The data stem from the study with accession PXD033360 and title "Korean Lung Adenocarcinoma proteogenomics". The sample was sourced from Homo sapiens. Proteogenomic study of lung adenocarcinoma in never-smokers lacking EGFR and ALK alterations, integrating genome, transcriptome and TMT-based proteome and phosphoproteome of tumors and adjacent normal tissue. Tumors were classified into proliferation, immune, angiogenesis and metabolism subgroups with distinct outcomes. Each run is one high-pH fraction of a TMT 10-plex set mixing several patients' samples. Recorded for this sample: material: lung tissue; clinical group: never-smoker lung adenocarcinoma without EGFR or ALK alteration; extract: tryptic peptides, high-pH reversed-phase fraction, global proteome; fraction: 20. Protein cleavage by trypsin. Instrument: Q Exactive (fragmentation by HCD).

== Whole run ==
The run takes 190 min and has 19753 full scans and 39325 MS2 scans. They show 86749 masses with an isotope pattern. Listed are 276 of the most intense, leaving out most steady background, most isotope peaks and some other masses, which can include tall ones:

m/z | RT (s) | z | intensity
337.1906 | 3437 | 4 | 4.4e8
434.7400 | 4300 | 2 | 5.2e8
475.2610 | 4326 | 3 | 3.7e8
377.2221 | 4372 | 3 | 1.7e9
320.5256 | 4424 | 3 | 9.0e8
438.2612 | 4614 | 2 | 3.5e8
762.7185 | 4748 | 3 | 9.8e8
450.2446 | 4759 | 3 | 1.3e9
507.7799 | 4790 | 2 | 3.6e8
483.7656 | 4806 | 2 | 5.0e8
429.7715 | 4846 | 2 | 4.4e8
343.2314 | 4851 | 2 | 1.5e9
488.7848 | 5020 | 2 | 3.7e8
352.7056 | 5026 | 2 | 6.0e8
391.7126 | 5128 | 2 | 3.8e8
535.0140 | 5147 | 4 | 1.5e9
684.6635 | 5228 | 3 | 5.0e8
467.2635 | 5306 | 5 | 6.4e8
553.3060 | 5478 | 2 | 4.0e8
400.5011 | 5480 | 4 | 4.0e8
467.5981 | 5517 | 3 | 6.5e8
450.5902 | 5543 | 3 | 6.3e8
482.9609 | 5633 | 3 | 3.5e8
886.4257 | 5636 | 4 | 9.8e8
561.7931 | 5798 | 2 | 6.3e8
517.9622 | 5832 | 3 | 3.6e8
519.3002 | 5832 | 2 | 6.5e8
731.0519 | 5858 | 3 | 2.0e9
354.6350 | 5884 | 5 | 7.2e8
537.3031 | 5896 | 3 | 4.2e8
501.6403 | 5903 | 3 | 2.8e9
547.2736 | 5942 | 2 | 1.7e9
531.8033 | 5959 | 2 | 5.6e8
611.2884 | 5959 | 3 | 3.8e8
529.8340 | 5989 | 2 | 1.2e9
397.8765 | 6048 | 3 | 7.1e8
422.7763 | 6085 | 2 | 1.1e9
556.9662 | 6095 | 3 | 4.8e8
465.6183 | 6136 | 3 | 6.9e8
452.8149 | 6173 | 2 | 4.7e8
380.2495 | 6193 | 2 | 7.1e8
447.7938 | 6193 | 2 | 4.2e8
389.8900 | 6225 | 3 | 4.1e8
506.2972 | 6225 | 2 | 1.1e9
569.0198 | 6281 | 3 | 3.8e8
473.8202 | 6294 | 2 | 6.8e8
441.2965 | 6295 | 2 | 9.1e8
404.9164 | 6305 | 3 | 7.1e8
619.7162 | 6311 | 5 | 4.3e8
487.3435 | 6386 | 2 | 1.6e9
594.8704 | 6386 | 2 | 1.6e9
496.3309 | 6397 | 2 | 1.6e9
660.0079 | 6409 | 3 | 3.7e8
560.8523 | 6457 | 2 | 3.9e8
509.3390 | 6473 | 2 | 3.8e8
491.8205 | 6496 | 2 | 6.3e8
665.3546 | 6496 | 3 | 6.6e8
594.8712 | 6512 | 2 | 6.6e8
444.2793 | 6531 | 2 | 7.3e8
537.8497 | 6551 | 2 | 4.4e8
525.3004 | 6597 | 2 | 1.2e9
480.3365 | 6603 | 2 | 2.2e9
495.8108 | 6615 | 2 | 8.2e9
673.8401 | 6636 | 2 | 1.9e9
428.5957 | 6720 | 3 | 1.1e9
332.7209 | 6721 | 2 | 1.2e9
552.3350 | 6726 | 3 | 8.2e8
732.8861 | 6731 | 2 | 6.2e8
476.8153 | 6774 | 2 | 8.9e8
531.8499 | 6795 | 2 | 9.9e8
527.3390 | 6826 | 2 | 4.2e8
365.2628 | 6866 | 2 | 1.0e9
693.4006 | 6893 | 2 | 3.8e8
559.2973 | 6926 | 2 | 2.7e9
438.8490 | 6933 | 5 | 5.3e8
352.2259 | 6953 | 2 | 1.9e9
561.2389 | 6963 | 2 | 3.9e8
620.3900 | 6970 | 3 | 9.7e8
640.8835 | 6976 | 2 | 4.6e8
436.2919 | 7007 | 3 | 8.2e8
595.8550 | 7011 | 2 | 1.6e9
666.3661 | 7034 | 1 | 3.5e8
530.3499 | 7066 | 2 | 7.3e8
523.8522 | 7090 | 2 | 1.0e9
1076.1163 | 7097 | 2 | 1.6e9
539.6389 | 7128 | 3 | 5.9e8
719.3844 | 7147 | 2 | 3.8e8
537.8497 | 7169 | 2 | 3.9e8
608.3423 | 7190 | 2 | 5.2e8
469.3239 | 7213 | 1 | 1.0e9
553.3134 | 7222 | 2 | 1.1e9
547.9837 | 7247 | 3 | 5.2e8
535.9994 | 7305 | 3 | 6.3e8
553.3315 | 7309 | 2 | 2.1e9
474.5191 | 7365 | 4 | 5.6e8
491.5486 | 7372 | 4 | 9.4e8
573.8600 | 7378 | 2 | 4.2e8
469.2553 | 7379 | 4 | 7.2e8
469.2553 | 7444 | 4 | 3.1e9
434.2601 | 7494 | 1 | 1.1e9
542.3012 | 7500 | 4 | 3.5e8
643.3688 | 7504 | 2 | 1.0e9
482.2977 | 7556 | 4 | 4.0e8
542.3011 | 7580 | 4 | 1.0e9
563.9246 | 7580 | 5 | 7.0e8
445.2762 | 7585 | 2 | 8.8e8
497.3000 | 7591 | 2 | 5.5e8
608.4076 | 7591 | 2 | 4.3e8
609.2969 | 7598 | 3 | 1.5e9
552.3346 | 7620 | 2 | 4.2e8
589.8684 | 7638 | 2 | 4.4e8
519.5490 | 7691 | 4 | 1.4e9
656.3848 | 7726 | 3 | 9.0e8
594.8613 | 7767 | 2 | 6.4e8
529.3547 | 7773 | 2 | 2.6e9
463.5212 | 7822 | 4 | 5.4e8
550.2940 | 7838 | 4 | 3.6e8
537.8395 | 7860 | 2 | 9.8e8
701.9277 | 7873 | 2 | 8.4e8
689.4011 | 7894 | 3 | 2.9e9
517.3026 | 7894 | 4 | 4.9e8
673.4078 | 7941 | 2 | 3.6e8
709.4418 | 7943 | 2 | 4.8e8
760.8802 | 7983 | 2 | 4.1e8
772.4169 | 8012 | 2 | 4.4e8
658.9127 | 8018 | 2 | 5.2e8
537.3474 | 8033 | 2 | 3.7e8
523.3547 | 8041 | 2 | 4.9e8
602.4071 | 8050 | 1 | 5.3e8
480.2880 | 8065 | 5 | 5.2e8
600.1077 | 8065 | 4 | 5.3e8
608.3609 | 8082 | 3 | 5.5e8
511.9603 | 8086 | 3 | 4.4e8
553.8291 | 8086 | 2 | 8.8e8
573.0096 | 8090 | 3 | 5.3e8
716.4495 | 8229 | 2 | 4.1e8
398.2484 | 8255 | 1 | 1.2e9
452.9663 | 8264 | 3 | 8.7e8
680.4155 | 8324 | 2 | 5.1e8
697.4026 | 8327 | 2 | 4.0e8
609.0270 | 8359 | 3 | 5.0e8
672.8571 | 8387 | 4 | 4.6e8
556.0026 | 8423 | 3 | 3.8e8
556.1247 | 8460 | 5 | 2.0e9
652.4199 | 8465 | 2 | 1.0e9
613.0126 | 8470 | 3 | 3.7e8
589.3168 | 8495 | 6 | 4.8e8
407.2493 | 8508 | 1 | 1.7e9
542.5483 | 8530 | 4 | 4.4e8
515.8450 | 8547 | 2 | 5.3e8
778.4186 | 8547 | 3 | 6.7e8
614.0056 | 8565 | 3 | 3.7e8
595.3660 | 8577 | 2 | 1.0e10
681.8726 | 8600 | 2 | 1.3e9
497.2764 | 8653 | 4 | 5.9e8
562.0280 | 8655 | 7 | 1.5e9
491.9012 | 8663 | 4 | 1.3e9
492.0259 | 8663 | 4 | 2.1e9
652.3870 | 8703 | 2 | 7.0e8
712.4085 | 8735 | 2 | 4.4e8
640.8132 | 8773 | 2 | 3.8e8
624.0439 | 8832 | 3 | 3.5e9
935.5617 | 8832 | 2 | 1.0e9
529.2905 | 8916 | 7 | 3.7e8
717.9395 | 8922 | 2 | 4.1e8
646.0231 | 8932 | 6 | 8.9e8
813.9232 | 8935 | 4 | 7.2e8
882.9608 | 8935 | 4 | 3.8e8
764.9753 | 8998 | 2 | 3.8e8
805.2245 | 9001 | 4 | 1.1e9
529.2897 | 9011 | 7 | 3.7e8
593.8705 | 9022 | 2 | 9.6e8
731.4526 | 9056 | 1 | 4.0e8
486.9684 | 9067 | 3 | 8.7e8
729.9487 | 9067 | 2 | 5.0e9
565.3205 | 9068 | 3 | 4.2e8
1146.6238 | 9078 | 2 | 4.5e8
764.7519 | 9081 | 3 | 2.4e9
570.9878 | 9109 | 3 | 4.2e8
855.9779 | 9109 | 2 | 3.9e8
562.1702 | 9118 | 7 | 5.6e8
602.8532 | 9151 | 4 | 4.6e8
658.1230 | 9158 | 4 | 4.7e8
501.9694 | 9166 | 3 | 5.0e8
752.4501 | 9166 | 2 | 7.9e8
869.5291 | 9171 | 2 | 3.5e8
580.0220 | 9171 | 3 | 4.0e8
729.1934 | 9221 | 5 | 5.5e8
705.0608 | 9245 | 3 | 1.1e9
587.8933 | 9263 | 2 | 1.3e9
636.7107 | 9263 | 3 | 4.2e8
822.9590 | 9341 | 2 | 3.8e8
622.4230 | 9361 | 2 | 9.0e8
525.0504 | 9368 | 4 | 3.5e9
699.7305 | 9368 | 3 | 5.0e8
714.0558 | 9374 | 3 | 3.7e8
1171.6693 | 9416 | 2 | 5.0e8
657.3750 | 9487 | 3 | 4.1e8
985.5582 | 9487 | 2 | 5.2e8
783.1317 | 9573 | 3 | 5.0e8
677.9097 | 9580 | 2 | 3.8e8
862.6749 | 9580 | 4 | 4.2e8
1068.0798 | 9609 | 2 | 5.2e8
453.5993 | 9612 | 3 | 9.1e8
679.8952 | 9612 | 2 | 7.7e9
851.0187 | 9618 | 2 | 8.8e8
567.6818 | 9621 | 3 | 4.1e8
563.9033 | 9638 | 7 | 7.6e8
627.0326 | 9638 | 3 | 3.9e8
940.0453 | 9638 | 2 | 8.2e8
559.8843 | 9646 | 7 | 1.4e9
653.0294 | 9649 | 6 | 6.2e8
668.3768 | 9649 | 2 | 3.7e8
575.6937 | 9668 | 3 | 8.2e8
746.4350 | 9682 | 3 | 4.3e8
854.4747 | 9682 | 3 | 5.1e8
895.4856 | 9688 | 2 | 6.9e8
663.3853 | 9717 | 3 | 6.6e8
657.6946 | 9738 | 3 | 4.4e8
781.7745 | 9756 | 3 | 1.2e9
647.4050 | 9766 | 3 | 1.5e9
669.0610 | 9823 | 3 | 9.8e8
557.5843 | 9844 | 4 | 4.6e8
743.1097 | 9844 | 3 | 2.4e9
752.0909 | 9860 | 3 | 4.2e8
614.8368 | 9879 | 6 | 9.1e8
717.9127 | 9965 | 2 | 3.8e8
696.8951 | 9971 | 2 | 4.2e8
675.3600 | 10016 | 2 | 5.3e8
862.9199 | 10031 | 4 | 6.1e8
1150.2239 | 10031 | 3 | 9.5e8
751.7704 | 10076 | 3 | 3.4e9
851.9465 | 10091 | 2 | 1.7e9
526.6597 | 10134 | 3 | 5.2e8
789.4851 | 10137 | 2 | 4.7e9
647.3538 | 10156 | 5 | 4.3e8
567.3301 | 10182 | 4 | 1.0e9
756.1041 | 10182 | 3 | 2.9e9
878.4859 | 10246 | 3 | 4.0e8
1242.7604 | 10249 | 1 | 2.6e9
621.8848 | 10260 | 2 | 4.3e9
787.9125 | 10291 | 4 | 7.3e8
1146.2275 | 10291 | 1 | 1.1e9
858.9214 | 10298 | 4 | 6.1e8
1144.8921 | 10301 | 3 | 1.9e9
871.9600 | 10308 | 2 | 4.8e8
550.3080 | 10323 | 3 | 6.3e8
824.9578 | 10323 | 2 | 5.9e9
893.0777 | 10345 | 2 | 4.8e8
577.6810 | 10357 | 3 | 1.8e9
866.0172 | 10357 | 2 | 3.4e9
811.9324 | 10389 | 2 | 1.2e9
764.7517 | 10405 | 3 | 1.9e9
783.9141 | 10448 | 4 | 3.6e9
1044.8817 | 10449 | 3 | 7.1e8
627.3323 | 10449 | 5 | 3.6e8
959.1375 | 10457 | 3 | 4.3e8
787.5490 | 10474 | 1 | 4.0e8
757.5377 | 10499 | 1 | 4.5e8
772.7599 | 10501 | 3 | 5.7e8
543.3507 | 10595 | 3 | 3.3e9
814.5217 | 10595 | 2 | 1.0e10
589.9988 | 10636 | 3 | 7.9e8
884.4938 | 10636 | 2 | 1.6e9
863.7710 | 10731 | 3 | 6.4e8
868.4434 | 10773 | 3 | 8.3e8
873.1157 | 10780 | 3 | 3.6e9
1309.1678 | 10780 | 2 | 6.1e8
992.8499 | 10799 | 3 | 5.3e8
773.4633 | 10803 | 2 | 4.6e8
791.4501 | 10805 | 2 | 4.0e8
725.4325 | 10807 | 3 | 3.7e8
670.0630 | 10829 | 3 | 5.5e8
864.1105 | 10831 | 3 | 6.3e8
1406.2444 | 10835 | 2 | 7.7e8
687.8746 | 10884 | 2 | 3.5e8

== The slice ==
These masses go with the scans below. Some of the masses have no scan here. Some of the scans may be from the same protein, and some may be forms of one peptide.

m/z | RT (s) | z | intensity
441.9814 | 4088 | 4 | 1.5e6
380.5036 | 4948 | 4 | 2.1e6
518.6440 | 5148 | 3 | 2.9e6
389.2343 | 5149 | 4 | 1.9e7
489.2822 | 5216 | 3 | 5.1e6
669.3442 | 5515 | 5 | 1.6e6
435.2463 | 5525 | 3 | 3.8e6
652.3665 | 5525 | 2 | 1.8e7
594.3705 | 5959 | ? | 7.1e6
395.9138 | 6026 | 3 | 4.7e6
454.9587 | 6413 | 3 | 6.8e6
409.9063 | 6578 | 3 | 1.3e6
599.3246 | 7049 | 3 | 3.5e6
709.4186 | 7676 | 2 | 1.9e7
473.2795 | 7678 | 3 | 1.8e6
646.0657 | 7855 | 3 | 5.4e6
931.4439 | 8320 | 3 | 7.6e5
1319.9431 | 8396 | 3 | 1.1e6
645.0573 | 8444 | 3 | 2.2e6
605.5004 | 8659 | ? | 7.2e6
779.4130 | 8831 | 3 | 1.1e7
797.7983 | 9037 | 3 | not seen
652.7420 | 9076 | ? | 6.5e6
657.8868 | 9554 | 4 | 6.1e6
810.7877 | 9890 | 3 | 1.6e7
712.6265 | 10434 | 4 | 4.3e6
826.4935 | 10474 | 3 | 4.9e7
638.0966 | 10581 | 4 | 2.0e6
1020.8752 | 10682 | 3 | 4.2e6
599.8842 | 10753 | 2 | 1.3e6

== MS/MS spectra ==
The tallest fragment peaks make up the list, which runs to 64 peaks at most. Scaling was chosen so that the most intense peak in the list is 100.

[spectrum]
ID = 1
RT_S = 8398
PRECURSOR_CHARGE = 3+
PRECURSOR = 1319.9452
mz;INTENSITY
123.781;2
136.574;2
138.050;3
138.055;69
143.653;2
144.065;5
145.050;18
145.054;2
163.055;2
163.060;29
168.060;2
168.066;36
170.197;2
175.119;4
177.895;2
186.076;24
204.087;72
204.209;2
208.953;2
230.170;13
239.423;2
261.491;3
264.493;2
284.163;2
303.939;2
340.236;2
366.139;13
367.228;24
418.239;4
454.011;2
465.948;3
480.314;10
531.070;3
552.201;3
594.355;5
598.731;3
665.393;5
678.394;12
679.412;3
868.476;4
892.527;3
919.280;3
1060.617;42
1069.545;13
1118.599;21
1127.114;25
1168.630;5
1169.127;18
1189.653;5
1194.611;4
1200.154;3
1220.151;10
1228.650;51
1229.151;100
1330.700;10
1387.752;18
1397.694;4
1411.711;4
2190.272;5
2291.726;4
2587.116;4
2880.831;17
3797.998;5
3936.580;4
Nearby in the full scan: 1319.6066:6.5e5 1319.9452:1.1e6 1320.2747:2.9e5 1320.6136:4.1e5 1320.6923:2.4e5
What it could be:
  [+229.1629]-HLN[+1702.5813]ASNPTEPATIIFTAAR via the M+2 peak - 90%
Protein: Torsin-1A-interacting protein 2 (TOR1AIP2, Q8NFQ8)
Assigned peaks: ox HexNAc fragment = 138.055, ox HexNAc fragment = 144.065, ox HexNAc-2H2O = 168.066, y1 = 175.119, ox HexNAc-H2O = 186.076, ox HexNAc = 204.087, intact tag = 230.170, ox HexHexNAc = 366.139, b1 = 367.228, y4 = 418.239, b2 = 480.314, b3 = 594.355, b4 = 665.393, y6 = 678.394, y8 = 892.527, y10 = 1060.617, Y0++ = 1127.114, y11 = 1189.653, Y1++ = 1228.650, Y1++ iso1 = 1229.151, y13 = 1387.752

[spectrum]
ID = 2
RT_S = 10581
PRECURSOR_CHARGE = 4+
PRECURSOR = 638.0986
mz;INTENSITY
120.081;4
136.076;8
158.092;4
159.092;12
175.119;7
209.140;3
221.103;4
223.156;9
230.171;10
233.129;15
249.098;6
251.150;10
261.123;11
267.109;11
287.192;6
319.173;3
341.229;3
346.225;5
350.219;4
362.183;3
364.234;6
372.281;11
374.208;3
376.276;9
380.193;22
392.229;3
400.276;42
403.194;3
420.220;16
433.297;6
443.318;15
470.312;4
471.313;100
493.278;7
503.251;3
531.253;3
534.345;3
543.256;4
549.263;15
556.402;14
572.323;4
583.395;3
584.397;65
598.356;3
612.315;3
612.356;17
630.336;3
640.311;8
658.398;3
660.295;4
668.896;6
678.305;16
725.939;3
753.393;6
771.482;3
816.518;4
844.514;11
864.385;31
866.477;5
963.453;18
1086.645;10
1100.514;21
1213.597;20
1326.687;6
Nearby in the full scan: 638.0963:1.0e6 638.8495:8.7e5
What it could be:
  [+229.1629]-GLAIPYLEHIIHVWEETGSR - 99%
Protein: Vam6/Vps39-like protein (VPS39, Q96JC1)
Assigned peaks: Y immonium = 136.076, y1-NH3 = 158.092, W immonium = 159.092, y1 = 175.119, internal-HI-CO = 223.156, intact tag = 230.171, internal-PY-CO = 233.129, internal-EH-H2O = 249.098, internal-HI = 251.150, internal-PY = 261.123, internal-EH = 267.109, b1 = 287.192, y3 = 319.173, internal-IHV = 350.219, internal-LEH-H2O = 362.183, internal-HII = 364.234, a2 = 372.281, internal-IPY = 374.208, internal-LEH = 380.193, b2 = 400.276, y4-NH3 = 403.194, y4 = 420.220, a3 = 443.318, b3 = 471.313, internal-LEHI = 493.278, internal-PYLE = 503.251, y5-H2O = 531.253, internal-YLEH = 543.256, y5 = 549.263, a4 = 556.402, b4 = 584.397, b9++ = 612.356, internal-PYLEH = 640.311, y6-H2O = 660.295, b10++ = 668.896, y6 = 678.305, internal-PYLEHI = 753.393, a6 = 816.518, b6 = 844.514, y7 = 864.385, y8 = 963.453, b8 = 1086.645, y9 = 1100.514, y10 = 1213.597, y11 = 1326.687

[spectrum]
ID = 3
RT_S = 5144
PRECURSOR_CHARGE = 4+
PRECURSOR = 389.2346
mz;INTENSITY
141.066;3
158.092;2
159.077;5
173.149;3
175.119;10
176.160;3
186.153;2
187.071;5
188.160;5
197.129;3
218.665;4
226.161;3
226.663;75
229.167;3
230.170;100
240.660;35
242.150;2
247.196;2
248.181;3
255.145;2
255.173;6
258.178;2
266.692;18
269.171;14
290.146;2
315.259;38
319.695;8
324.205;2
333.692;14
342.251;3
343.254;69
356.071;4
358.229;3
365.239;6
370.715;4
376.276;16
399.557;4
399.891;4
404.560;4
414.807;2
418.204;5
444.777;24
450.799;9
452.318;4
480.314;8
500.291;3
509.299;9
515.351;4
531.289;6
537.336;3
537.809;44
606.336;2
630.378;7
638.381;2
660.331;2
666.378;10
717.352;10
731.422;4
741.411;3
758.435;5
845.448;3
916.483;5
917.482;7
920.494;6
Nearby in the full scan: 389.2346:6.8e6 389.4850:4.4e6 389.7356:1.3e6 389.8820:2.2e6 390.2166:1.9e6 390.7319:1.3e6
What it could be:
  [+229.1629]-LHGELQDRK[+229.1629] - 99%
Protein: Nucleolar RNA helicase 2 (DDX21, Q9NR30)
Assigned peaks: internal-GE-CO = 159.077, internal-GE = 187.071, intact tag = 230.170, b2++ = 240.660, internal-LQ = 242.150, y2-NH3++ = 258.178, y2++ = 266.692, b3++ = 269.171, a1 = 315.259, y3++ = 324.205, b4++ = 333.692, b1 = 343.254, y1 = 376.276, y8+++ = 404.560, y5++ = 444.777, a2 = 452.318, b2 = 480.314, y6-H2O++ = 500.291, y6++ = 509.299, y2-NH3 = 515.351, b3 = 537.336, y7++ = 537.809, y8++ = 606.336, y3-NH3 = 630.378, a4 = 638.381, b4 = 666.378, y4-NH3 = 758.435

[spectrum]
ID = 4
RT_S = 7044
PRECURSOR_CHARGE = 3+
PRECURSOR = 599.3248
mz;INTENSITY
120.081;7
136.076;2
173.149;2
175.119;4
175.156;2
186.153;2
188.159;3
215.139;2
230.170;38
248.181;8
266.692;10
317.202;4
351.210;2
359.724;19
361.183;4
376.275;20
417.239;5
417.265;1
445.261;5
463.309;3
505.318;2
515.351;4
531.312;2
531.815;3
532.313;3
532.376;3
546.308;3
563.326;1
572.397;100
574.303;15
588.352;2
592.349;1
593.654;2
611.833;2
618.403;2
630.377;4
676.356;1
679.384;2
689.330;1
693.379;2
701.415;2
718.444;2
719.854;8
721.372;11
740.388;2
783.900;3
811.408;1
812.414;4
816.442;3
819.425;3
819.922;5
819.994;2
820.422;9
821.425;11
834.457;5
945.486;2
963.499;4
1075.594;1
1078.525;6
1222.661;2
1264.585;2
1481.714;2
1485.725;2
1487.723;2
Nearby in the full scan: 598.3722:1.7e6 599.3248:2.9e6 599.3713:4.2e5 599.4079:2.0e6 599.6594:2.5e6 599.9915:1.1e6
What it could be:
  [+229.1629]-SQEFLEDADRK[+229.1629] - 99%
Protein: Vascular cell adhesion protein 1 (VCAM1, P19320)
Assigned peaks: F immonium = 120.081, intact tag = 230.170, y2++ = 266.692, b1 = 317.202, y4-NH3++ = 351.210, y4++ = 359.724, y1 = 376.275, y5++ = 417.239, a2 = 417.265, b2 = 445.261, y2-NH3 = 515.351, y2 = 532.376, a3 = 546.308, b3 = 574.303, p-NH3+++ = 593.654, y8++ = 611.833, y3-NH3 = 630.377, y9++ = 676.356, a4 = 693.379, y4-NH3 = 701.415, y4 = 718.444, b4 = 721.372, y10++ = 740.388, b5-H2O = 816.442, b5 = 834.457, b6-H2O = 945.486, b6 = 963.499, y7 = 1075.594, b7 = 1078.525, y8 = 1222.661, b9 = 1264.585

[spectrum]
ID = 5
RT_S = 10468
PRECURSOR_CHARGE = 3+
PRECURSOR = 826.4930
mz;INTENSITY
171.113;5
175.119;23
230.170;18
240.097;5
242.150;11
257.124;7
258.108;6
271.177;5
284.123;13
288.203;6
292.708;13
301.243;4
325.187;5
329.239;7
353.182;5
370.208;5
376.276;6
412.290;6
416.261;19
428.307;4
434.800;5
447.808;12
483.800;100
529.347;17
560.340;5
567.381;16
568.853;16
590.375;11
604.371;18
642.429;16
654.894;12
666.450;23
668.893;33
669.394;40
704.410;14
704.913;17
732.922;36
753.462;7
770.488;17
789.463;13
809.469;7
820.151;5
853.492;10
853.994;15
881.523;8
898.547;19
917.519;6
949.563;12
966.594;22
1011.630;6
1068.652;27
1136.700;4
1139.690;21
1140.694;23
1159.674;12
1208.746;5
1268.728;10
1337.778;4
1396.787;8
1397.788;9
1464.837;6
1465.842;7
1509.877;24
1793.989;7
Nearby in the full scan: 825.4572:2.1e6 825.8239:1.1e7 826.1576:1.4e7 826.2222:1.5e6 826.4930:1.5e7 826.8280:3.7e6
What it could be:
  [+229.1629]-VVRVPADLGAEAGLQQLLGALR via the M+2 peak - 99%
Protein: Sepiapterin reductase (SPR, P35270)
Assigned peaks: internal-LG = 171.113, y1 = 175.119, intact tag = 230.170, internal-GAE-H2O = 240.097, internal-LQ = 242.150, internal-QQ = 257.124, internal-GAE = 258.108, y2-NH3 = 271.177, internal-PAD = 284.123, y2 = 288.203, b3++ = 292.708, a1 = 301.243, b1 = 329.239, internal-LQQ = 370.208, y4 = 416.261, b2 = 428.307, b7++ = 483.800, y5 = 529.347, b9-NH3++ = 560.340, b3-NH3 = 567.381, b9++ = 568.853, b10++ = 604.371, y6 = 642.429, b4-NH3 = 666.450, b11++ = 668.893, b11++ iso1 = 669.394, b12++ = 704.410, b12++ iso1 = 704.913, b13++ = 732.922, y7-NH3 = 753.462, y7 = 770.488, b14++ = 789.463, p-NH3+++ = 820.151, b15++ = 853.492, b15++ iso1 = 853.994, y8-NH3 = 881.523, y8 = 898.547, b16++ = 917.519, b7-NH3 = 949.563, b7 = 966.594, y9 = 1011.630, y10 = 1068.652, b9 = 1136.700, y11 = 1139.690, y11 iso1 = 1140.694, y12 = 1268.728, y14 = 1396.787, y14 iso1 = 1397.788, b13 = 1464.837, b13 iso1 = 1465.842, y15 = 1509.877

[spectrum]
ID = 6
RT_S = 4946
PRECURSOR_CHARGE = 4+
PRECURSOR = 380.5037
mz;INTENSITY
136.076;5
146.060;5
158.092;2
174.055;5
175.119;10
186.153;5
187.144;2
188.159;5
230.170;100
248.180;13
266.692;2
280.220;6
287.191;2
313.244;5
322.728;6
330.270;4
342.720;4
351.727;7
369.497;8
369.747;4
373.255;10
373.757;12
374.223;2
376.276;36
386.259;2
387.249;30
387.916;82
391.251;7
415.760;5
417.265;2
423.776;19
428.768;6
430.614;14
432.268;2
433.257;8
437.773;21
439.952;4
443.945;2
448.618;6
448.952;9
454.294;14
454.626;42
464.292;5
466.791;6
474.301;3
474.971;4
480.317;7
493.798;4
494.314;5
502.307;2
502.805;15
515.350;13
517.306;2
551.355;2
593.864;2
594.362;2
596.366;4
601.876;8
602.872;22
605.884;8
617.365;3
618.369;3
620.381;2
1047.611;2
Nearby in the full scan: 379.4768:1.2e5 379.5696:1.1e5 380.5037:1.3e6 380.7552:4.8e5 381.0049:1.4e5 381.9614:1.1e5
What it could be:
  [+229.1629]-K[+229.1629]GETLRK[+229.1629] - 99%
Protein: Nucleolar RNA helicase 2 (DDX21, Q9NR30)
Assigned peaks: intact tag = 230.170, y2++ = 266.692, b2++ = 322.728, y4++ = 373.757, y1 = 376.276, b3++ = 387.249, b4-H2O++ = 428.768, b4++ = 437.773, y6++ = 466.791, b5++ = 494.314, y2-NH3 = 515.350

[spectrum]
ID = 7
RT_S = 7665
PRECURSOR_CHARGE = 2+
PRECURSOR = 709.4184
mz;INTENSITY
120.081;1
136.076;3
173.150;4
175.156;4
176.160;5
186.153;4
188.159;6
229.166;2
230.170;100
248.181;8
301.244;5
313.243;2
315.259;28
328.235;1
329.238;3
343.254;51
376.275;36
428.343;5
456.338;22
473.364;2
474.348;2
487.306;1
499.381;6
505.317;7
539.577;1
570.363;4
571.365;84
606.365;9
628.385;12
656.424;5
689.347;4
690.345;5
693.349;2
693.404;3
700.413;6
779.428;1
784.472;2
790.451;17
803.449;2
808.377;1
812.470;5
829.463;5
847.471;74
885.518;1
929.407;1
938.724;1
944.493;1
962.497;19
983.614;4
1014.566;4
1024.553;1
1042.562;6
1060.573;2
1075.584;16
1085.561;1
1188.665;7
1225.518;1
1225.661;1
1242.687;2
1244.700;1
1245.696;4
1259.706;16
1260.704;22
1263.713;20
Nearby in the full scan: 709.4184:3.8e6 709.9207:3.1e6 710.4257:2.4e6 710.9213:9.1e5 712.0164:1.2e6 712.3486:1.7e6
What it could be:
  [+229.1629]-LLDGPSTEK[+229.1629] - 99%
Protein: Transcription elongation factor A protein 1 (TCEA1, P23193)
Assigned peaks: intact tag = 230.170, a1 = 315.259, b1 = 343.254, y1 = 376.275, a2 = 428.343, b2 = 456.338, y2-H2O = 487.306, y2 = 505.317, b3 = 571.365, y3 = 606.365, b4 = 628.385, y4 = 693.404, p-H2O++ = 700.413, a6 = 784.472, y5 = 790.451, b6 = 812.470, y6-H2O = 829.463, y6 = 847.471, y7-H2O = 944.493, y7 = 962.497, a8 = 1014.566, b8-H2O = 1024.553, b8 = 1042.562, y8 = 1075.584

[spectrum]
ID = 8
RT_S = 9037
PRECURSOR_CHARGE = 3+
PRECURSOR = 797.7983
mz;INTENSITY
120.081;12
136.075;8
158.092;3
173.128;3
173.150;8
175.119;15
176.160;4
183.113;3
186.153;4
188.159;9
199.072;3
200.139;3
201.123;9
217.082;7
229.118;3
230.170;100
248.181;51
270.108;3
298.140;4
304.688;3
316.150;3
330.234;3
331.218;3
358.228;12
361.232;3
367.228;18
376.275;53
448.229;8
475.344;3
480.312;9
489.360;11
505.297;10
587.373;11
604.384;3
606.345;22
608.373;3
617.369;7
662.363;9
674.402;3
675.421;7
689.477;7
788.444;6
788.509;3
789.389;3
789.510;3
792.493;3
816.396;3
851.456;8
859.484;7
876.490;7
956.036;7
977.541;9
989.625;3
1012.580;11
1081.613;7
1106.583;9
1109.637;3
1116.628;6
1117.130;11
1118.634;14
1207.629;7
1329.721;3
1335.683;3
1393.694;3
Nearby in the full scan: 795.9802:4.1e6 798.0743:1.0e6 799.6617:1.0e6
What it could be: unidentified

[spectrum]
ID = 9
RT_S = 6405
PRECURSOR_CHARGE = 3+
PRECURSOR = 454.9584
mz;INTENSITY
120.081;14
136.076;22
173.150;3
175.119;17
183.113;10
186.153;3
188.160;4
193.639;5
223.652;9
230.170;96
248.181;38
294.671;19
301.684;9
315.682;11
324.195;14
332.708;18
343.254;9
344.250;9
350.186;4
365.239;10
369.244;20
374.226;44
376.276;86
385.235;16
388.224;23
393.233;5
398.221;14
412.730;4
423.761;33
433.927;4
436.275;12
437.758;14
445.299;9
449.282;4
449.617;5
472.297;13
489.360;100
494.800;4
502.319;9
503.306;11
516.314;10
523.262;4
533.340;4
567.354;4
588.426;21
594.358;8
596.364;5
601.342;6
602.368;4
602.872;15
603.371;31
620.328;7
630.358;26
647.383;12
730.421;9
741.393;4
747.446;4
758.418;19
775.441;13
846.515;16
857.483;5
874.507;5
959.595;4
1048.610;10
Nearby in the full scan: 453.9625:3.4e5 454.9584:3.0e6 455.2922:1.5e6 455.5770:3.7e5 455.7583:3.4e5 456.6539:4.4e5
What it could be:
  [+229.1629]-RFNQVLK[+229.1629] - 99%
Protein: Vam6/Vps39-like protein (VPS39, Q96JC1)
Assigned peaks: F immonium = 120.081, b1++ = 193.639, intact tag = 230.170, b3-NH3++ = 315.682, b3++ = 324.195, y1 = 376.276, b4++ = 388.224, b5++ = 437.758, p-NH3+++ = 449.282, p-NH3+++ iso1 = 449.617, y2 = 489.360, b2-NH3 = 516.314, b2 = 533.340, y3 = 588.426, b3-NH3 = 630.358, b3 = 647.383, a4 = 747.446, b4-NH3 = 758.418, b4 = 775.441, a5 = 846.515, b5-NH3 = 857.483, b5 = 874.507

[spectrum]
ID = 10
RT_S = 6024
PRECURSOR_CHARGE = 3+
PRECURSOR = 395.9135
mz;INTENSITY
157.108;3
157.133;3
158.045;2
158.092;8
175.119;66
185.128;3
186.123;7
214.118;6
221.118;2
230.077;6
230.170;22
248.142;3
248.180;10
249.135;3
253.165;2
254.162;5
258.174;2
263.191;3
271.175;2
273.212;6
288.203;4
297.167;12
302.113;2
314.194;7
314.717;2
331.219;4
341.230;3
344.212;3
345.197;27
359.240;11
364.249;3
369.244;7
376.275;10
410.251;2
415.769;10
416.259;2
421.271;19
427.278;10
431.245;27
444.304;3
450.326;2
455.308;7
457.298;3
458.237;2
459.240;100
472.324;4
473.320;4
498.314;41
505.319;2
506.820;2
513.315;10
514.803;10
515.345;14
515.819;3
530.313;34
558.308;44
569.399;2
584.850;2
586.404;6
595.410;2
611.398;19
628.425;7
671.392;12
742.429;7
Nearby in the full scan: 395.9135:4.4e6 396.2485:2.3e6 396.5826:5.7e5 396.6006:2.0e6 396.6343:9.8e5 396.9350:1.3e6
What it could be:
  [+229.1629]-EQALARLR - 98%
Protein: E3 ubiquitin-protein ligase MYCBP2 (MYCBP2, O75592)
Assigned peaks: y1-H2O = 157.108, internal-AL-CO = 157.133, y1-NH3 = 158.092, y1 = 175.119, internal-AL = 185.128, intact tag = 230.170, y4++ = 258.174, y2-NH3 = 271.175, y2 = 288.203, y5++ = 314.717, a1 = 331.219, internal-LAR = 341.230, y3-NH3 = 427.278, y3 = 444.304, y4-NH3 = 498.314, y4 = 515.345, a3 = 530.313, b3 = 558.308, y5-NH3 = 611.398, y5 = 628.425, b4 = 671.392, b5 = 742.429

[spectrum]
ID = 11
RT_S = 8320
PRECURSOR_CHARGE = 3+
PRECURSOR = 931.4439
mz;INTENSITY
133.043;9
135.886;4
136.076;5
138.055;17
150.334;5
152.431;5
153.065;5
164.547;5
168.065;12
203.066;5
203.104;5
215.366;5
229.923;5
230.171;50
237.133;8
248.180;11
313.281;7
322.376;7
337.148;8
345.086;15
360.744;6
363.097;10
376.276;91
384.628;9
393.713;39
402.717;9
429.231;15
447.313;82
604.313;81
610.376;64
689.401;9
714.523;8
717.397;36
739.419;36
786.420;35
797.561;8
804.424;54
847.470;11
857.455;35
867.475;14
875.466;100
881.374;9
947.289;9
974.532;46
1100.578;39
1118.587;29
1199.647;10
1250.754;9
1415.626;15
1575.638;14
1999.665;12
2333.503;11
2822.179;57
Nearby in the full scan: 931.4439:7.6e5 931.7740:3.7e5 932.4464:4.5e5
What it could be:
  [+229.1629]-SGTELSAVGSVC[+57.0215]SDADC[+57.0215]QEYAK[+229.1629] - 99%
Protein: E3 ubiquitin-protein ligase MYCBP2 (MYCBP2, O75592)
Assigned peaks: C(cam) immonium = 133.043, Y immonium = 136.076, internal-SD = 203.066, intact tag = 230.171, internal-C[+57.0215]SD-H2O = 345.086, internal-C[+57.0215]SD = 363.097, y1 = 376.276, y2 = 447.313, b4 = 604.313, y3 = 610.376, a5 = 689.401, b5 = 717.397, y4 = 739.419, b6-H2O = 786.420, b6 = 804.424, a7 = 847.470, b7-H2O = 857.455, y5 = 867.475, b7 = 875.466, y13++ = 881.374, b8 = 974.532, b10-H2O = 1100.578, b10 = 1118.587, b11-H2O = 1199.647, y10 = 1415.626

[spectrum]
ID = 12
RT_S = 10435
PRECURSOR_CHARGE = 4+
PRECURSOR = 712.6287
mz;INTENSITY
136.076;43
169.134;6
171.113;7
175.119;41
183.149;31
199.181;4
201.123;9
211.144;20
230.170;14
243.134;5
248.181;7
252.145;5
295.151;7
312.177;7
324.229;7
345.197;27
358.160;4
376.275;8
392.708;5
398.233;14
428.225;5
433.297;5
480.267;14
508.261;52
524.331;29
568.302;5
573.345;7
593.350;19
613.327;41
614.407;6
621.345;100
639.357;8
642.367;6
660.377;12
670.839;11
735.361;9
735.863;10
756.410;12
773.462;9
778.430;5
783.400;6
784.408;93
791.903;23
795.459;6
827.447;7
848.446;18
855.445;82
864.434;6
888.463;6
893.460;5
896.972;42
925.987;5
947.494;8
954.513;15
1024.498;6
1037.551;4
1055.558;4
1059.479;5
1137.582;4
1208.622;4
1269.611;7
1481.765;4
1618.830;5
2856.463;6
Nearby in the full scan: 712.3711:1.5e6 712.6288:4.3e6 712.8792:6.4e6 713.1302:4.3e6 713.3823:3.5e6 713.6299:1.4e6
What it could be:
  [+229.1629]-DYIYAVTPLLEDALMDRDLVHR - 99%
Protein: Splicing factor 3B subunit 1 (SF3B1, O75533)
Assigned peaks: Y immonium = 136.076, internal-AV = 171.113, y1 = 175.119, internal-PL-CO = 183.149, internal-VT = 201.123, internal-PL = 211.144, intact tag = 230.170, internal-LE = 243.134, y2-NH3 = 295.151, y2 = 312.177, internal-PLL = 324.229, b1 = 345.197, internal-LED = 358.160, y6++ = 398.233, a2 = 480.267, b2 = 508.261, y4 = 524.331, a3 = 593.350, y10++ = 613.327, b3 = 621.345, y5 = 639.357, y11++ = 670.839, y12++ = 735.361, y12++ iso1 = 735.863, a4 = 756.410, y6-NH3 = 778.430, b4 = 784.408, y13++ = 791.903, y6 = 795.459, a5 = 827.447, y14++ = 848.446, b5 = 855.445, y15-NH3++ = 888.463, y7-NH3 = 893.460, y15++ = 896.972, y16++ = 947.494, b6 = 954.513, y8-NH3 = 1024.498, b7-H2O = 1037.551, b7 = 1055.558, y9-NH3 = 1137.582, y10-NH3 = 1208.622

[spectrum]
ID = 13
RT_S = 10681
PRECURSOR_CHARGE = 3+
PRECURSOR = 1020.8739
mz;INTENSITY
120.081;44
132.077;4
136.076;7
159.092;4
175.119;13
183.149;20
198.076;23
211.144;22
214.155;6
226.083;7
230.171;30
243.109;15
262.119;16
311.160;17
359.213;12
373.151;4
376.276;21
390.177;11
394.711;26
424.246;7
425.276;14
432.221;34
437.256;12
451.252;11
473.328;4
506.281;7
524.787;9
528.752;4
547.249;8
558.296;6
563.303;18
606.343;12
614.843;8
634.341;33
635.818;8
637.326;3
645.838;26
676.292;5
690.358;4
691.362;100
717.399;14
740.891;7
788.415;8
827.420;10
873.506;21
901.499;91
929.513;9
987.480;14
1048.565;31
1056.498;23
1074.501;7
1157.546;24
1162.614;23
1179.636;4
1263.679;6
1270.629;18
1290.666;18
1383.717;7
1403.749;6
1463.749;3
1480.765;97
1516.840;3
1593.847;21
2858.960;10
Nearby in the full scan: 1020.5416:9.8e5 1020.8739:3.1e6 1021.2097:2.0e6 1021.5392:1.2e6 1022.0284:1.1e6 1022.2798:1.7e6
What it could be:
  [+229.1629]-EFGAGPLFNQILPLLM[+15.9949]SPTLEDQER - 90%
Protein: Splicing factor 3B subunit 1 (SF3B1, O75533)
Assigned peaks: F immonium = 120.081, y1 = 175.119, internal-PL-CO = 183.149, internal-PL = 211.144, intact tag = 230.171, internal-NQ = 243.109, internal-FN = 262.119, b1 = 359.213, internal-FNQ = 390.177, y3 = 432.221, b2 = 506.281, y9-H2O++ = 528.752, y4 = 547.249, internal-PLLM[+15.9949]S = 558.296, b3 = 563.303, a4 = 606.343, b4 = 634.341, y5 = 676.292, b5 = 691.362, b6 = 788.415, a7 = 873.506, b7 = 901.499, y8 = 987.480, b8 = 1048.565, y9-H2O = 1056.498, y9 = 1074.501, y10-CH4SO = 1157.546, b9 = 1162.614, y11-CH4SO = 1270.629, b10 = 1290.666, y12-CH4SO = 1383.717, b11 = 1403.749, y13-CH4SO = 1480.765, b12 = 1516.840, y14-CH4SO = 1593.847

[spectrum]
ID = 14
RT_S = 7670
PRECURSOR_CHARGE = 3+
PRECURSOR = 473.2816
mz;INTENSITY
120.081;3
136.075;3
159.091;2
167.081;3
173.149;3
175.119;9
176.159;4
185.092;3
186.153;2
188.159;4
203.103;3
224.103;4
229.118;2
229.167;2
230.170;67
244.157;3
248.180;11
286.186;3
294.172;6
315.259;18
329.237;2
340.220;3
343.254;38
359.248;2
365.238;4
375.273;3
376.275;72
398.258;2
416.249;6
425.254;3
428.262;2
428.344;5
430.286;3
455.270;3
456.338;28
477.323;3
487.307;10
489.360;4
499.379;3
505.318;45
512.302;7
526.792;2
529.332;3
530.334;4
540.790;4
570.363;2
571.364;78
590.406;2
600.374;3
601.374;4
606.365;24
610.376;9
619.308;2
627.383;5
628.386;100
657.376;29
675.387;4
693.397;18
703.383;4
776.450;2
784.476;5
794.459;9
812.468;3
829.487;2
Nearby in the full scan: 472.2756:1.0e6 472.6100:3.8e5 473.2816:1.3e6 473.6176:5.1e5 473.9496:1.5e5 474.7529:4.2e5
The same neutral mass as scan 7, in a different charge state and at about the same time. The peaks in common include scan 7's b2, b3, b4, b6, y1, y2, y3 and y4.
What it could be:
  [+229.1629]-LLDGPSTEK[+229.1629] - 99%
Protein: Transcription elongation factor A protein 1 (TCEA1, P23193)
Assigned peaks: internal-PS-H2O = 167.081, internal-PS = 185.092, internal-LD = 229.118, intact tag = 230.170, y2-H2O++ = 244.157, a1 = 315.259, b1 = 343.254, y1-NH3 = 359.248, y1 = 376.275, a2 = 428.344, b2 = 456.338, y2-H2O = 487.307, y2 = 505.318, b3 = 571.364, y3 = 606.365, b4-H2O = 610.376, b4 = 628.386, y4-H2O = 675.387, y4 = 693.397, a6 = 784.476, b6-H2O = 794.459, b6 = 812.468

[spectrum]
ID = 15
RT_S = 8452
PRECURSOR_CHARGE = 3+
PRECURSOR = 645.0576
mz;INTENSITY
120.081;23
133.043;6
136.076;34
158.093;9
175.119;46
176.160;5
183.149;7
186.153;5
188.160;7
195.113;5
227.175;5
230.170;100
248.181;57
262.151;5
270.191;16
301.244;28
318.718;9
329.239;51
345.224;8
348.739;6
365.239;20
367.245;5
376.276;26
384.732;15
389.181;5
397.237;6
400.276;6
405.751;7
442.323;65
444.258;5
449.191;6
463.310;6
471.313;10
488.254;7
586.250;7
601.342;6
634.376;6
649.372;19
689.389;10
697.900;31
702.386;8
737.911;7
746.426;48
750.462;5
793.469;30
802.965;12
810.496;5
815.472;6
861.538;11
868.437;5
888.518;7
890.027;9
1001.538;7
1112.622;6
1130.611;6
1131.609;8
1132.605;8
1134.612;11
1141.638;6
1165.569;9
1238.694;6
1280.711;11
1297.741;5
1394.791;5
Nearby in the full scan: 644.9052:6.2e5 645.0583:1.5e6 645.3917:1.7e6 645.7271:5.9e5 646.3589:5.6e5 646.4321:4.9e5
What it could be:
  [+229.1629]-VLPPPAGYVPIRTPAR - 99%
Protein: Splicing factor 3B subunit 1 (SF3B1, O75533)
Assigned peaks: Y immonium = 136.076, y1-NH3 = 158.093, y1 = 175.119, internal-PP = 195.113, intact tag = 230.170, internal-IR = 270.191, a1 = 301.244, b1 = 329.239, internal-PIR = 367.245, internal-PAGY = 389.181, y7-NH3++ = 397.237, y7++ = 405.751, b2 = 442.323, y4 = 444.258, y12++ = 649.372, y13-NH3++ = 689.389, y13++ = 697.900, y14-NH3++ = 737.911, y14++ = 746.426, y7-NH3 = 793.469, y15++ = 802.965, y7 = 810.496, b7 = 861.538, y10-NH3 = 1112.622, y12-NH3 = 1280.711, y12 = 1297.741, y13 = 1394.791
Probably co-isolated: [+229.1629]-EELTLEGIR (2+), giving y3 = 345.224, b2 = 488.254, b3 = 601.342, b4 = 702.386, b5 = 815.472, b7 = 1001.538

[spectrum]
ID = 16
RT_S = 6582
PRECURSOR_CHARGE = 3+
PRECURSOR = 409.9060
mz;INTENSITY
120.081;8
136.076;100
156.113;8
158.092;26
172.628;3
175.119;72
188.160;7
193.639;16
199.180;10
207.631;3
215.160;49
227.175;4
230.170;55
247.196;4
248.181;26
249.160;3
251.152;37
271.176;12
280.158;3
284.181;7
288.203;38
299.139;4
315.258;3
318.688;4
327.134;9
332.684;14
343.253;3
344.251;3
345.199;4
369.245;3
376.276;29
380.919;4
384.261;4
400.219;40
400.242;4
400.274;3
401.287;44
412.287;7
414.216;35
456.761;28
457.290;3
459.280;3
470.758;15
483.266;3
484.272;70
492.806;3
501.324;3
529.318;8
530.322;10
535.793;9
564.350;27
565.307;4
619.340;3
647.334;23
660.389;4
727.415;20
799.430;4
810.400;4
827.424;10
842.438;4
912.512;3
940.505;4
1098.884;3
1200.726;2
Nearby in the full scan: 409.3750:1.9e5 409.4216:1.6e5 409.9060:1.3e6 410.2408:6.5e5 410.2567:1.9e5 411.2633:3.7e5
What it could be:
  [+229.1629]-RDYYLIR - 99%
Protein: Vam6/Vps39-like protein (VPS39, Q96JC1)
Assigned peaks: Y immonium = 136.076, y1-NH3 = 158.092, y1 = 175.119, b1++ = 193.639, internal-LI-CO = 199.180, internal-LI = 227.175, intact tag = 230.170, b2++ = 251.152, y2-NH3 = 271.176, y2 = 288.203, internal-YY-CO = 299.139, internal-YY = 327.134, b3++ = 332.684, y3-NH3 = 384.261, y3 = 401.287, b4++ = 414.216, b5++ = 470.758, b2-NH3 = 484.272, y4 = 564.350, b3-NH3 = 647.334, y5 = 727.415, a4 = 799.430, b4-NH3 = 810.400, b4 = 827.424, y6 = 842.438, a5 = 912.512, b5 = 940.505

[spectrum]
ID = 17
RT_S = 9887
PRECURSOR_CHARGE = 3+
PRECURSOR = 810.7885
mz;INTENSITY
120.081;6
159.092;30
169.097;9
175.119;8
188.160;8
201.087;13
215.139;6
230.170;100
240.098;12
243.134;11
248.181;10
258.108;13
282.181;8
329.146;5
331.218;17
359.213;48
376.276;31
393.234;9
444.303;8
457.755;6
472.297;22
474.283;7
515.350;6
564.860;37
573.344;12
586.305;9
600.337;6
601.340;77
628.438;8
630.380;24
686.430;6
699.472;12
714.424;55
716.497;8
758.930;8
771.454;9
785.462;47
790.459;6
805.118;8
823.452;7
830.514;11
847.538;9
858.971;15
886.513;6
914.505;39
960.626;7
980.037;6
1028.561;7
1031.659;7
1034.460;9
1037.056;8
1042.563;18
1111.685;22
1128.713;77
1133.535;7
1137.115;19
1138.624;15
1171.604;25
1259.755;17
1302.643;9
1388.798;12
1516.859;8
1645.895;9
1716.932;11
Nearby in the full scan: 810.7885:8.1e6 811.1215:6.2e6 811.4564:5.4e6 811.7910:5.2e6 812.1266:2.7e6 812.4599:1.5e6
What it could be:
  [+229.1629]-EIEIAEQEMPALMALRK[+229.1629] - 99%
Protein: Adenosylhomocysteinase 3 (AHCYL2, Q96HN2)
Assigned peaks: internal-PA = 169.097, internal-AE = 201.087, internal-IE-CO = 215.139, intact tag = 230.170, internal-EQ-H2O = 240.098, internal-IE = 243.134, internal-EQ = 258.108, internal-PAL = 282.181, internal-AEQ = 329.146, a1 = 331.218, b1 = 359.213, y1 = 376.276, a2 = 444.303, b2 = 472.297, y2-NH3 = 515.350, y8++ = 564.860, a3 = 573.344, b3 = 601.340, y3-NH3 = 628.438, y9++ = 630.380, a4 = 686.430, y4-NH3 = 699.472, b4 = 714.424, y4 = 716.497, y11++ = 758.930, b5 = 785.462, p-NH3+++ = 805.118, y12++ = 823.452, y5-NH3 = 830.514, y5 = 847.538, y13++ = 858.971, a6 = 886.513, b6 = 914.505, y6 = 960.626, y15++ = 980.037, y7 = 1031.659, b7 = 1042.563, y8-NH3 = 1111.685, y8 = 1128.713, b8 = 1171.604, y9 = 1259.755, b9 = 1302.643, y10 = 1388.798, y11 = 1516.859, y12 = 1645.895, y13 = 1716.932

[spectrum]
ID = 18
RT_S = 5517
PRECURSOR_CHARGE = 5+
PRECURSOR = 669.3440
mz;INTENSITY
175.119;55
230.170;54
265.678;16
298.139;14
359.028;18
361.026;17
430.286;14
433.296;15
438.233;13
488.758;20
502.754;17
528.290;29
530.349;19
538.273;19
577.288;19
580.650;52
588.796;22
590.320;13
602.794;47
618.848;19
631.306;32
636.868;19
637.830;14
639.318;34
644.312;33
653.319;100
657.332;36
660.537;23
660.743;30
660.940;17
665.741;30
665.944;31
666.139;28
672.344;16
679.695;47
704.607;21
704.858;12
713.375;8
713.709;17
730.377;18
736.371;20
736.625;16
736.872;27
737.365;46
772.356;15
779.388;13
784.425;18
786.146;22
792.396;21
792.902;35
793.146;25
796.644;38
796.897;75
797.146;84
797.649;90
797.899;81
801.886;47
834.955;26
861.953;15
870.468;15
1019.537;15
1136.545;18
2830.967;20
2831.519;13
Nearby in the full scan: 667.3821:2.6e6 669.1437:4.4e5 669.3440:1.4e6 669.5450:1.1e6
What it could be:
  [+229.1629]-SLC[+57.0215]REEAETPAEATGK[+229.1629]PQRDEAGPQR via the M+1 peak - 99%
Protein: Protein KRI1 homolog (KRI1, Q8N9T8)
Assigned peaks: y1 = 175.119, intact tag = 230.170, internal-PAE = 298.139, b2 = 430.286, b5++ = 438.233, b6++ = 502.754, y5 = 528.290, b7++ = 538.273, y10++ = 577.288, y14+++ = 580.650, b3 = 590.320, b8++ = 602.794, y6-H2O = 639.318, b9-H2O++ = 644.312, b9++ = 653.319, y6 = 657.332, p-NH3^5 = 665.741, p-NH3^5 iso1 = 665.944, p-NH3^5 iso2 = 666.139, y17+++ = 679.695, y18+++ = 713.375, y18+++ iso1 = 713.709, b16+++ = 730.377, b11++ = 737.365, y7 = 772.356, y12++ = 784.425, b12++ = 801.886, y13++ = 834.955, y14-NH3++ = 861.953, y14++ = 870.468, y10-NH3 = 1136.545

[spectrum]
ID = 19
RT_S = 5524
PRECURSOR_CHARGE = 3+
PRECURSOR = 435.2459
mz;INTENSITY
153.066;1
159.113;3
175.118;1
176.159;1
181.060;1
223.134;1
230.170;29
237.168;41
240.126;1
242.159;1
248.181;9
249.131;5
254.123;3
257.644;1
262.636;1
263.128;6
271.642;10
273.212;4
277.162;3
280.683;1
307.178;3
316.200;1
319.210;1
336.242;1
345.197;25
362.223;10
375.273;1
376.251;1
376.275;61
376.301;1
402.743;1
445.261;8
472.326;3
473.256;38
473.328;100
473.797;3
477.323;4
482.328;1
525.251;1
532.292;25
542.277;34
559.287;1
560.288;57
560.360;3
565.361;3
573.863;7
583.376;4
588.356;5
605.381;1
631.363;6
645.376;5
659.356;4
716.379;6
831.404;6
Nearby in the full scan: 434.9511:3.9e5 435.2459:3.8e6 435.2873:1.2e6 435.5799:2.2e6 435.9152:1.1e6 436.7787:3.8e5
What it could be:
  [+229.1629]-DQSVGDPK[+229.1629] - 99%
Protein: Lysosome membrane protein 2 (SCARB2, Q14108)
Assigned peaks: intact tag = 230.170, y2++ = 237.168, b1 = 345.197, y1 = 376.275, a2 = 445.261, b2 = 473.256, y2 = 473.328, a3 = 532.292, b3-H2O = 542.277, b3 = 560.288, y3 = 588.356, a4 = 631.363, y4 = 645.376, b4 = 659.356, b5 = 716.379, b6 = 831.404

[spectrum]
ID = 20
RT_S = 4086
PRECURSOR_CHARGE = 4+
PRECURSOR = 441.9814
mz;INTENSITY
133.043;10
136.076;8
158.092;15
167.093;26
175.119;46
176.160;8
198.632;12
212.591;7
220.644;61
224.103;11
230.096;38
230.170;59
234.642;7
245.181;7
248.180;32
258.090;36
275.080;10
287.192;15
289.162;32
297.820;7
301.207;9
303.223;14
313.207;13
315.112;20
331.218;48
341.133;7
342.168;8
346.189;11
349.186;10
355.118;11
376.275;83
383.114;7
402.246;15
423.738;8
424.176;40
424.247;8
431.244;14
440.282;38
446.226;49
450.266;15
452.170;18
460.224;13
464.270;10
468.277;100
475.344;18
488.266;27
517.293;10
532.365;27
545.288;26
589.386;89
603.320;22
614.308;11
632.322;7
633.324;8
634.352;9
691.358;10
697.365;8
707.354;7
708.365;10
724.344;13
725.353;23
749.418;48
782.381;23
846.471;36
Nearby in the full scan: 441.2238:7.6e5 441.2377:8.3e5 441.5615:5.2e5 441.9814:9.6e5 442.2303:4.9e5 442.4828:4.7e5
What it could be:
  [+229.1629]-THPC[+57.0215]GHPC[+57.0215]GGVK[+229.1629] - 99%
Protein: E3 ubiquitin-protein ligase MYCBP2 (MYCBP2, O75592)
Assigned peaks: C(cam) immonium = 133.043, internal-PC[+57.0215]-CO = 230.096, intact tag = 230.170, b2++ = 234.642, internal-PC[+57.0215] = 258.090, internal-C[+57.0215]GG = 275.080, a1 = 303.223, internal-PC[+57.0215]G = 315.112, b1 = 331.218, internal-C[+57.0215]GH = 355.118, y1 = 376.275, y6++ = 423.738, a2 = 440.282, b2-H2O = 450.266, internal-HPC[+57.0215]G = 452.170, b6++ = 460.224, b2 = 468.277, y2 = 475.344, y3 = 532.365, y4 = 589.386, a4 = 697.365, b4-H2O = 707.354, b4 = 725.353, y5 = 749.418, b5 = 782.381, y6 = 846.471

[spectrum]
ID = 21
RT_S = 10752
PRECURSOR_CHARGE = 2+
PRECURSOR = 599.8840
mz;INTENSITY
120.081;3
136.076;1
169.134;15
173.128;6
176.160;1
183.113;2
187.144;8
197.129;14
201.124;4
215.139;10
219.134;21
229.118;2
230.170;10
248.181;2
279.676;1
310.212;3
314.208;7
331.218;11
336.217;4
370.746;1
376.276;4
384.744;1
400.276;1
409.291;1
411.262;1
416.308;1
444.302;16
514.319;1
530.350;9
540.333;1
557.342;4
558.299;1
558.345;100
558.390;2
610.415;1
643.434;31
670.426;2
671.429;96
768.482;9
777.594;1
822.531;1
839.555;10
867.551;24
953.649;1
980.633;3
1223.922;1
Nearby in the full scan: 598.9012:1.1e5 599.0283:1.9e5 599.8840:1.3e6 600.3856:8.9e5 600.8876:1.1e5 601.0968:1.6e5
What it could be:
  [+229.1629]-TLNIPVLTV - 99%
Protein: Lysosome membrane protein 2 (SCARB2, Q14108)
Assigned peaks: internal-PV-CO = 169.134, internal-LT-CO = 187.144, internal-PV = 197.129, y2-H2O = 201.124, internal-LT = 215.139, y2 = 219.134, intact tag = 230.170, internal-IPV = 310.212, y3-H2O = 314.208, b1 = 331.218, internal-PVLT = 411.262, a2 = 416.308, b2 = 444.302, a3 = 530.350, b3-H2O = 540.333, b3 = 558.345, a4 = 643.434, b4 = 671.429, b5 = 768.482, a6 = 839.555, b6 = 867.551, b7 = 980.633

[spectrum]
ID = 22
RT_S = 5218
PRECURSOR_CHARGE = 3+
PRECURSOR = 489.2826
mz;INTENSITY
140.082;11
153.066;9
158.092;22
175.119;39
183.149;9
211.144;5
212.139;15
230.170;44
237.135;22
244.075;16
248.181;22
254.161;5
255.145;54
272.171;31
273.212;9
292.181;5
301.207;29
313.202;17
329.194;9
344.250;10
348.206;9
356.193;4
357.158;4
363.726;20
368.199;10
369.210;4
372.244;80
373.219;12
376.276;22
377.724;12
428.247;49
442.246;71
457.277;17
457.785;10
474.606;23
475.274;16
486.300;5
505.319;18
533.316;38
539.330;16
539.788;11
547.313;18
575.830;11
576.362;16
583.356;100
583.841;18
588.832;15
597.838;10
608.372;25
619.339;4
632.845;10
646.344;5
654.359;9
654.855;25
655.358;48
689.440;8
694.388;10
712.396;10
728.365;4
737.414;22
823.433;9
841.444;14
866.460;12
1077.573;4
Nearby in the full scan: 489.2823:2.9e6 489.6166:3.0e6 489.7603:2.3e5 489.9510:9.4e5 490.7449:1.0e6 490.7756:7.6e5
What it could be:
  [+229.1629]-AAPREEPLTPR - 99%
Protein: Phosphatidylinositol 3,4,5-trisphosphate 5-phosphatase 2 (INPPL1, O15357)
Assigned peaks: y1-NH3 = 158.092, y1 = 175.119, internal-PL-CO = 183.149, internal-PL = 211.144, intact tag = 230.170, y2-H2O = 254.161, y2-NH3 = 255.145, y2 = 272.171, a1 = 273.212, y5++ = 292.181, b1 = 301.207, b4++ = 313.202, a2 = 344.250, y3-NH3 = 356.193, b5-NH3++ = 369.210, b2 = 372.244, y3 = 373.219, b5++ = 377.724, b6++ = 442.246, y4 = 486.300, b8++ = 547.313, y5 = 583.356, b9-H2O++ = 588.832, b9++ = 597.838, b4-NH3 = 608.372, y6-H2O = 694.388, y6 = 712.396, b5-NH3 = 737.414, y7-H2O = 823.433, y7 = 841.444, b6-NH3 = 866.460, y9-NH3 = 1077.573

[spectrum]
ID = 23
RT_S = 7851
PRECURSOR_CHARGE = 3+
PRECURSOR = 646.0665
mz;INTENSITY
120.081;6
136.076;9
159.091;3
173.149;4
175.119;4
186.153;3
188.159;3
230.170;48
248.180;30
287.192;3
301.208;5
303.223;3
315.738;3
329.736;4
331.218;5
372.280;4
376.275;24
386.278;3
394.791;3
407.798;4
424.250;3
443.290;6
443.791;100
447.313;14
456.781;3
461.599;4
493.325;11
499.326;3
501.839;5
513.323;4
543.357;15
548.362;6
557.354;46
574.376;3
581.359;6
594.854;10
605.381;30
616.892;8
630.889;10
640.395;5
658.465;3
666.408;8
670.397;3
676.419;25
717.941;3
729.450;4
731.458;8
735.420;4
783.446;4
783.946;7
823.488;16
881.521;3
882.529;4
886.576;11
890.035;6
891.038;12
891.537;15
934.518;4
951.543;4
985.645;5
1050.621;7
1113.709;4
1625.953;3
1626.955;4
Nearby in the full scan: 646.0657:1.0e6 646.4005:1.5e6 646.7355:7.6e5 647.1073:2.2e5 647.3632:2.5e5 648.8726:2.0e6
What it could be:
  [+229.1629]-AK[+229.1629]LDVQFAGTAK[+229.1629] - 99%
Protein: Filamin-C (FLNC, Q14315)
Assigned peaks: F immonium = 120.081, intact tag = 230.170, b1 = 301.208, b2++ = 329.736, y1 = 376.275, b3++ = 386.278, b4++ = 443.791, y2 = 447.313, b5++ = 493.325, y3 = 548.362, b6++ = 557.354, y4 = 605.381, b7++ = 630.889, p-NH3+++ = 640.395, b2 = 658.465, b8++ = 666.408, y5 = 676.419, y6 = 823.488, b4 = 886.576, y7-NH3 = 934.518, y7 = 951.543, b5 = 985.645, y8 = 1050.621, b6 = 1113.709

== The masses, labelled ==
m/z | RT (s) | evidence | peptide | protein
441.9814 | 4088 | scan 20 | [+229.1629]-THPC[+57.0215]GHPC[+57.0215]GGVK[+229.1629] | MYCBP2
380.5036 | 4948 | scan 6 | [+229.1629]-K[+229.1629]GETLRK[+229.1629] | DDX21
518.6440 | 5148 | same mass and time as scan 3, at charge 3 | [+229.1629]-LHGELQDRK[+229.1629] | DDX21
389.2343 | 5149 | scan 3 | [+229.1629]-LHGELQDRK[+229.1629] | DDX21
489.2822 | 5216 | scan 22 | [+229.1629]-AAPREEPLTPR | INPPL1
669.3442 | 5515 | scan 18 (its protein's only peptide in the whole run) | [+229.1629]-SLC[+57.0215]REEAETPAEATGK[+229.1629]PQRDEAGPQR via the M+1 peak | KRI1 (rests on one peptide)
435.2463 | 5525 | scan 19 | [+229.1629]-DQSVGDPK[+229.1629] | SCARB2
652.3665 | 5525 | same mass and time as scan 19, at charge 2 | [+229.1629]-DQSVGDPK[+229.1629] | SCARB2
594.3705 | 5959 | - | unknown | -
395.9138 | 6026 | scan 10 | [+229.1629]-EQALARLR | MYCBP2
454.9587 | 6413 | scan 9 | [+229.1629]-RFNQVLK[+229.1629] | VPS39
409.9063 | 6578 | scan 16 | [+229.1629]-RDYYLIR | VPS39
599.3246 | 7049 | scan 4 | [+229.1629]-SQEFLEDADRK[+229.1629] | VCAM1
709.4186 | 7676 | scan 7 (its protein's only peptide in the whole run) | [+229.1629]-LLDGPSTEK[+229.1629] | TCEA1 (rests on one peptide)
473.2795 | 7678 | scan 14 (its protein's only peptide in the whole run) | [+229.1629]-LLDGPSTEK[+229.1629] | TCEA1 (rests on one peptide)
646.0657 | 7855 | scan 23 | [+229.1629]-AK[+229.1629]LDVQFAGTAK[+229.1629] | FLNC
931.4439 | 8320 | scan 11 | [+229.1629]-SGTELSAVGSVC[+57.0215]SDADC[+57.0215]QEYAK[+229.1629] | MYCBP2
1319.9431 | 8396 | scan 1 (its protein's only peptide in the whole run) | [+229.1629]-HLN[+1702.5813]ASNPTEPATIIFTAAR via the M+2 peak | TOR1AIP2 (rests on one peptide)
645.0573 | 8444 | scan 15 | [+229.1629]-VLPPPAGYVPIRTPAR | SF3B1
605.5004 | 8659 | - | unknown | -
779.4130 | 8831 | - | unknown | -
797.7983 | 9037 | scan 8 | unknown | -
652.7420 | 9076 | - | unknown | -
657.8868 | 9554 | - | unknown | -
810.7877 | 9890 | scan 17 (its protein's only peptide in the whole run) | [+229.1629]-EIEIAEQEMPALMALRK[+229.1629] | AHCYL2 (rests on one peptide)
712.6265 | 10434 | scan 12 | [+229.1629]-DYIYAVTPLLEDALMDRDLVHR | SF3B1
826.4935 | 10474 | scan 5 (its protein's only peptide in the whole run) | [+229.1629]-VVRVPADLGAEAGLQQLLGALR via the M+2 peak | SPR (rests on one peptide)
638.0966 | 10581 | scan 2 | [+229.1629]-GLAIPYLEHIIHVWEETGSR | VPS39
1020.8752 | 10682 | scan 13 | [+229.1629]-EFGAGPLFNQILPLLM[+15.9949]SPTLEDQER | SF3B1
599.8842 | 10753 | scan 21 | [+229.1629]-TLNIPVLTV | SCARB2

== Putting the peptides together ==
- Scans 2, 9 and 16: 3 peptides of Vam6/Vps39-like protein (VPS39, Q96JC1). These scans cover residues 183-189, 598-617 and 816-822 of its 886 residues.
- Scans 3 and 6: 2 peptides of Nucleolar RNA helicase 2 (DDX21, Q9NR30). These scans cover residues 19-25 and 248-256 of its 783 residues.
- Scans 10, 11 and 20: 3 peptides of E3 ubiquitin-protein ligase MYCBP2 (MYCBP2, O75592). These scans cover residues 891-898, 4363-4384 and 4390-4401 of its 4678 residues.
- Scans 12, 13 and 15: 3 peptides of Splicing factor 3B subunit 1 (SF3B1, O75533). These scans cover residues 414-429, 525-549 and 1164-1185 of its 1304 residues.
- Scans 19 and 21: 2 peptides of Lysosome membrane protein 2 (SCARB2, Q14108). These scans cover residues 122-129 and 135-143 of its 478 residues.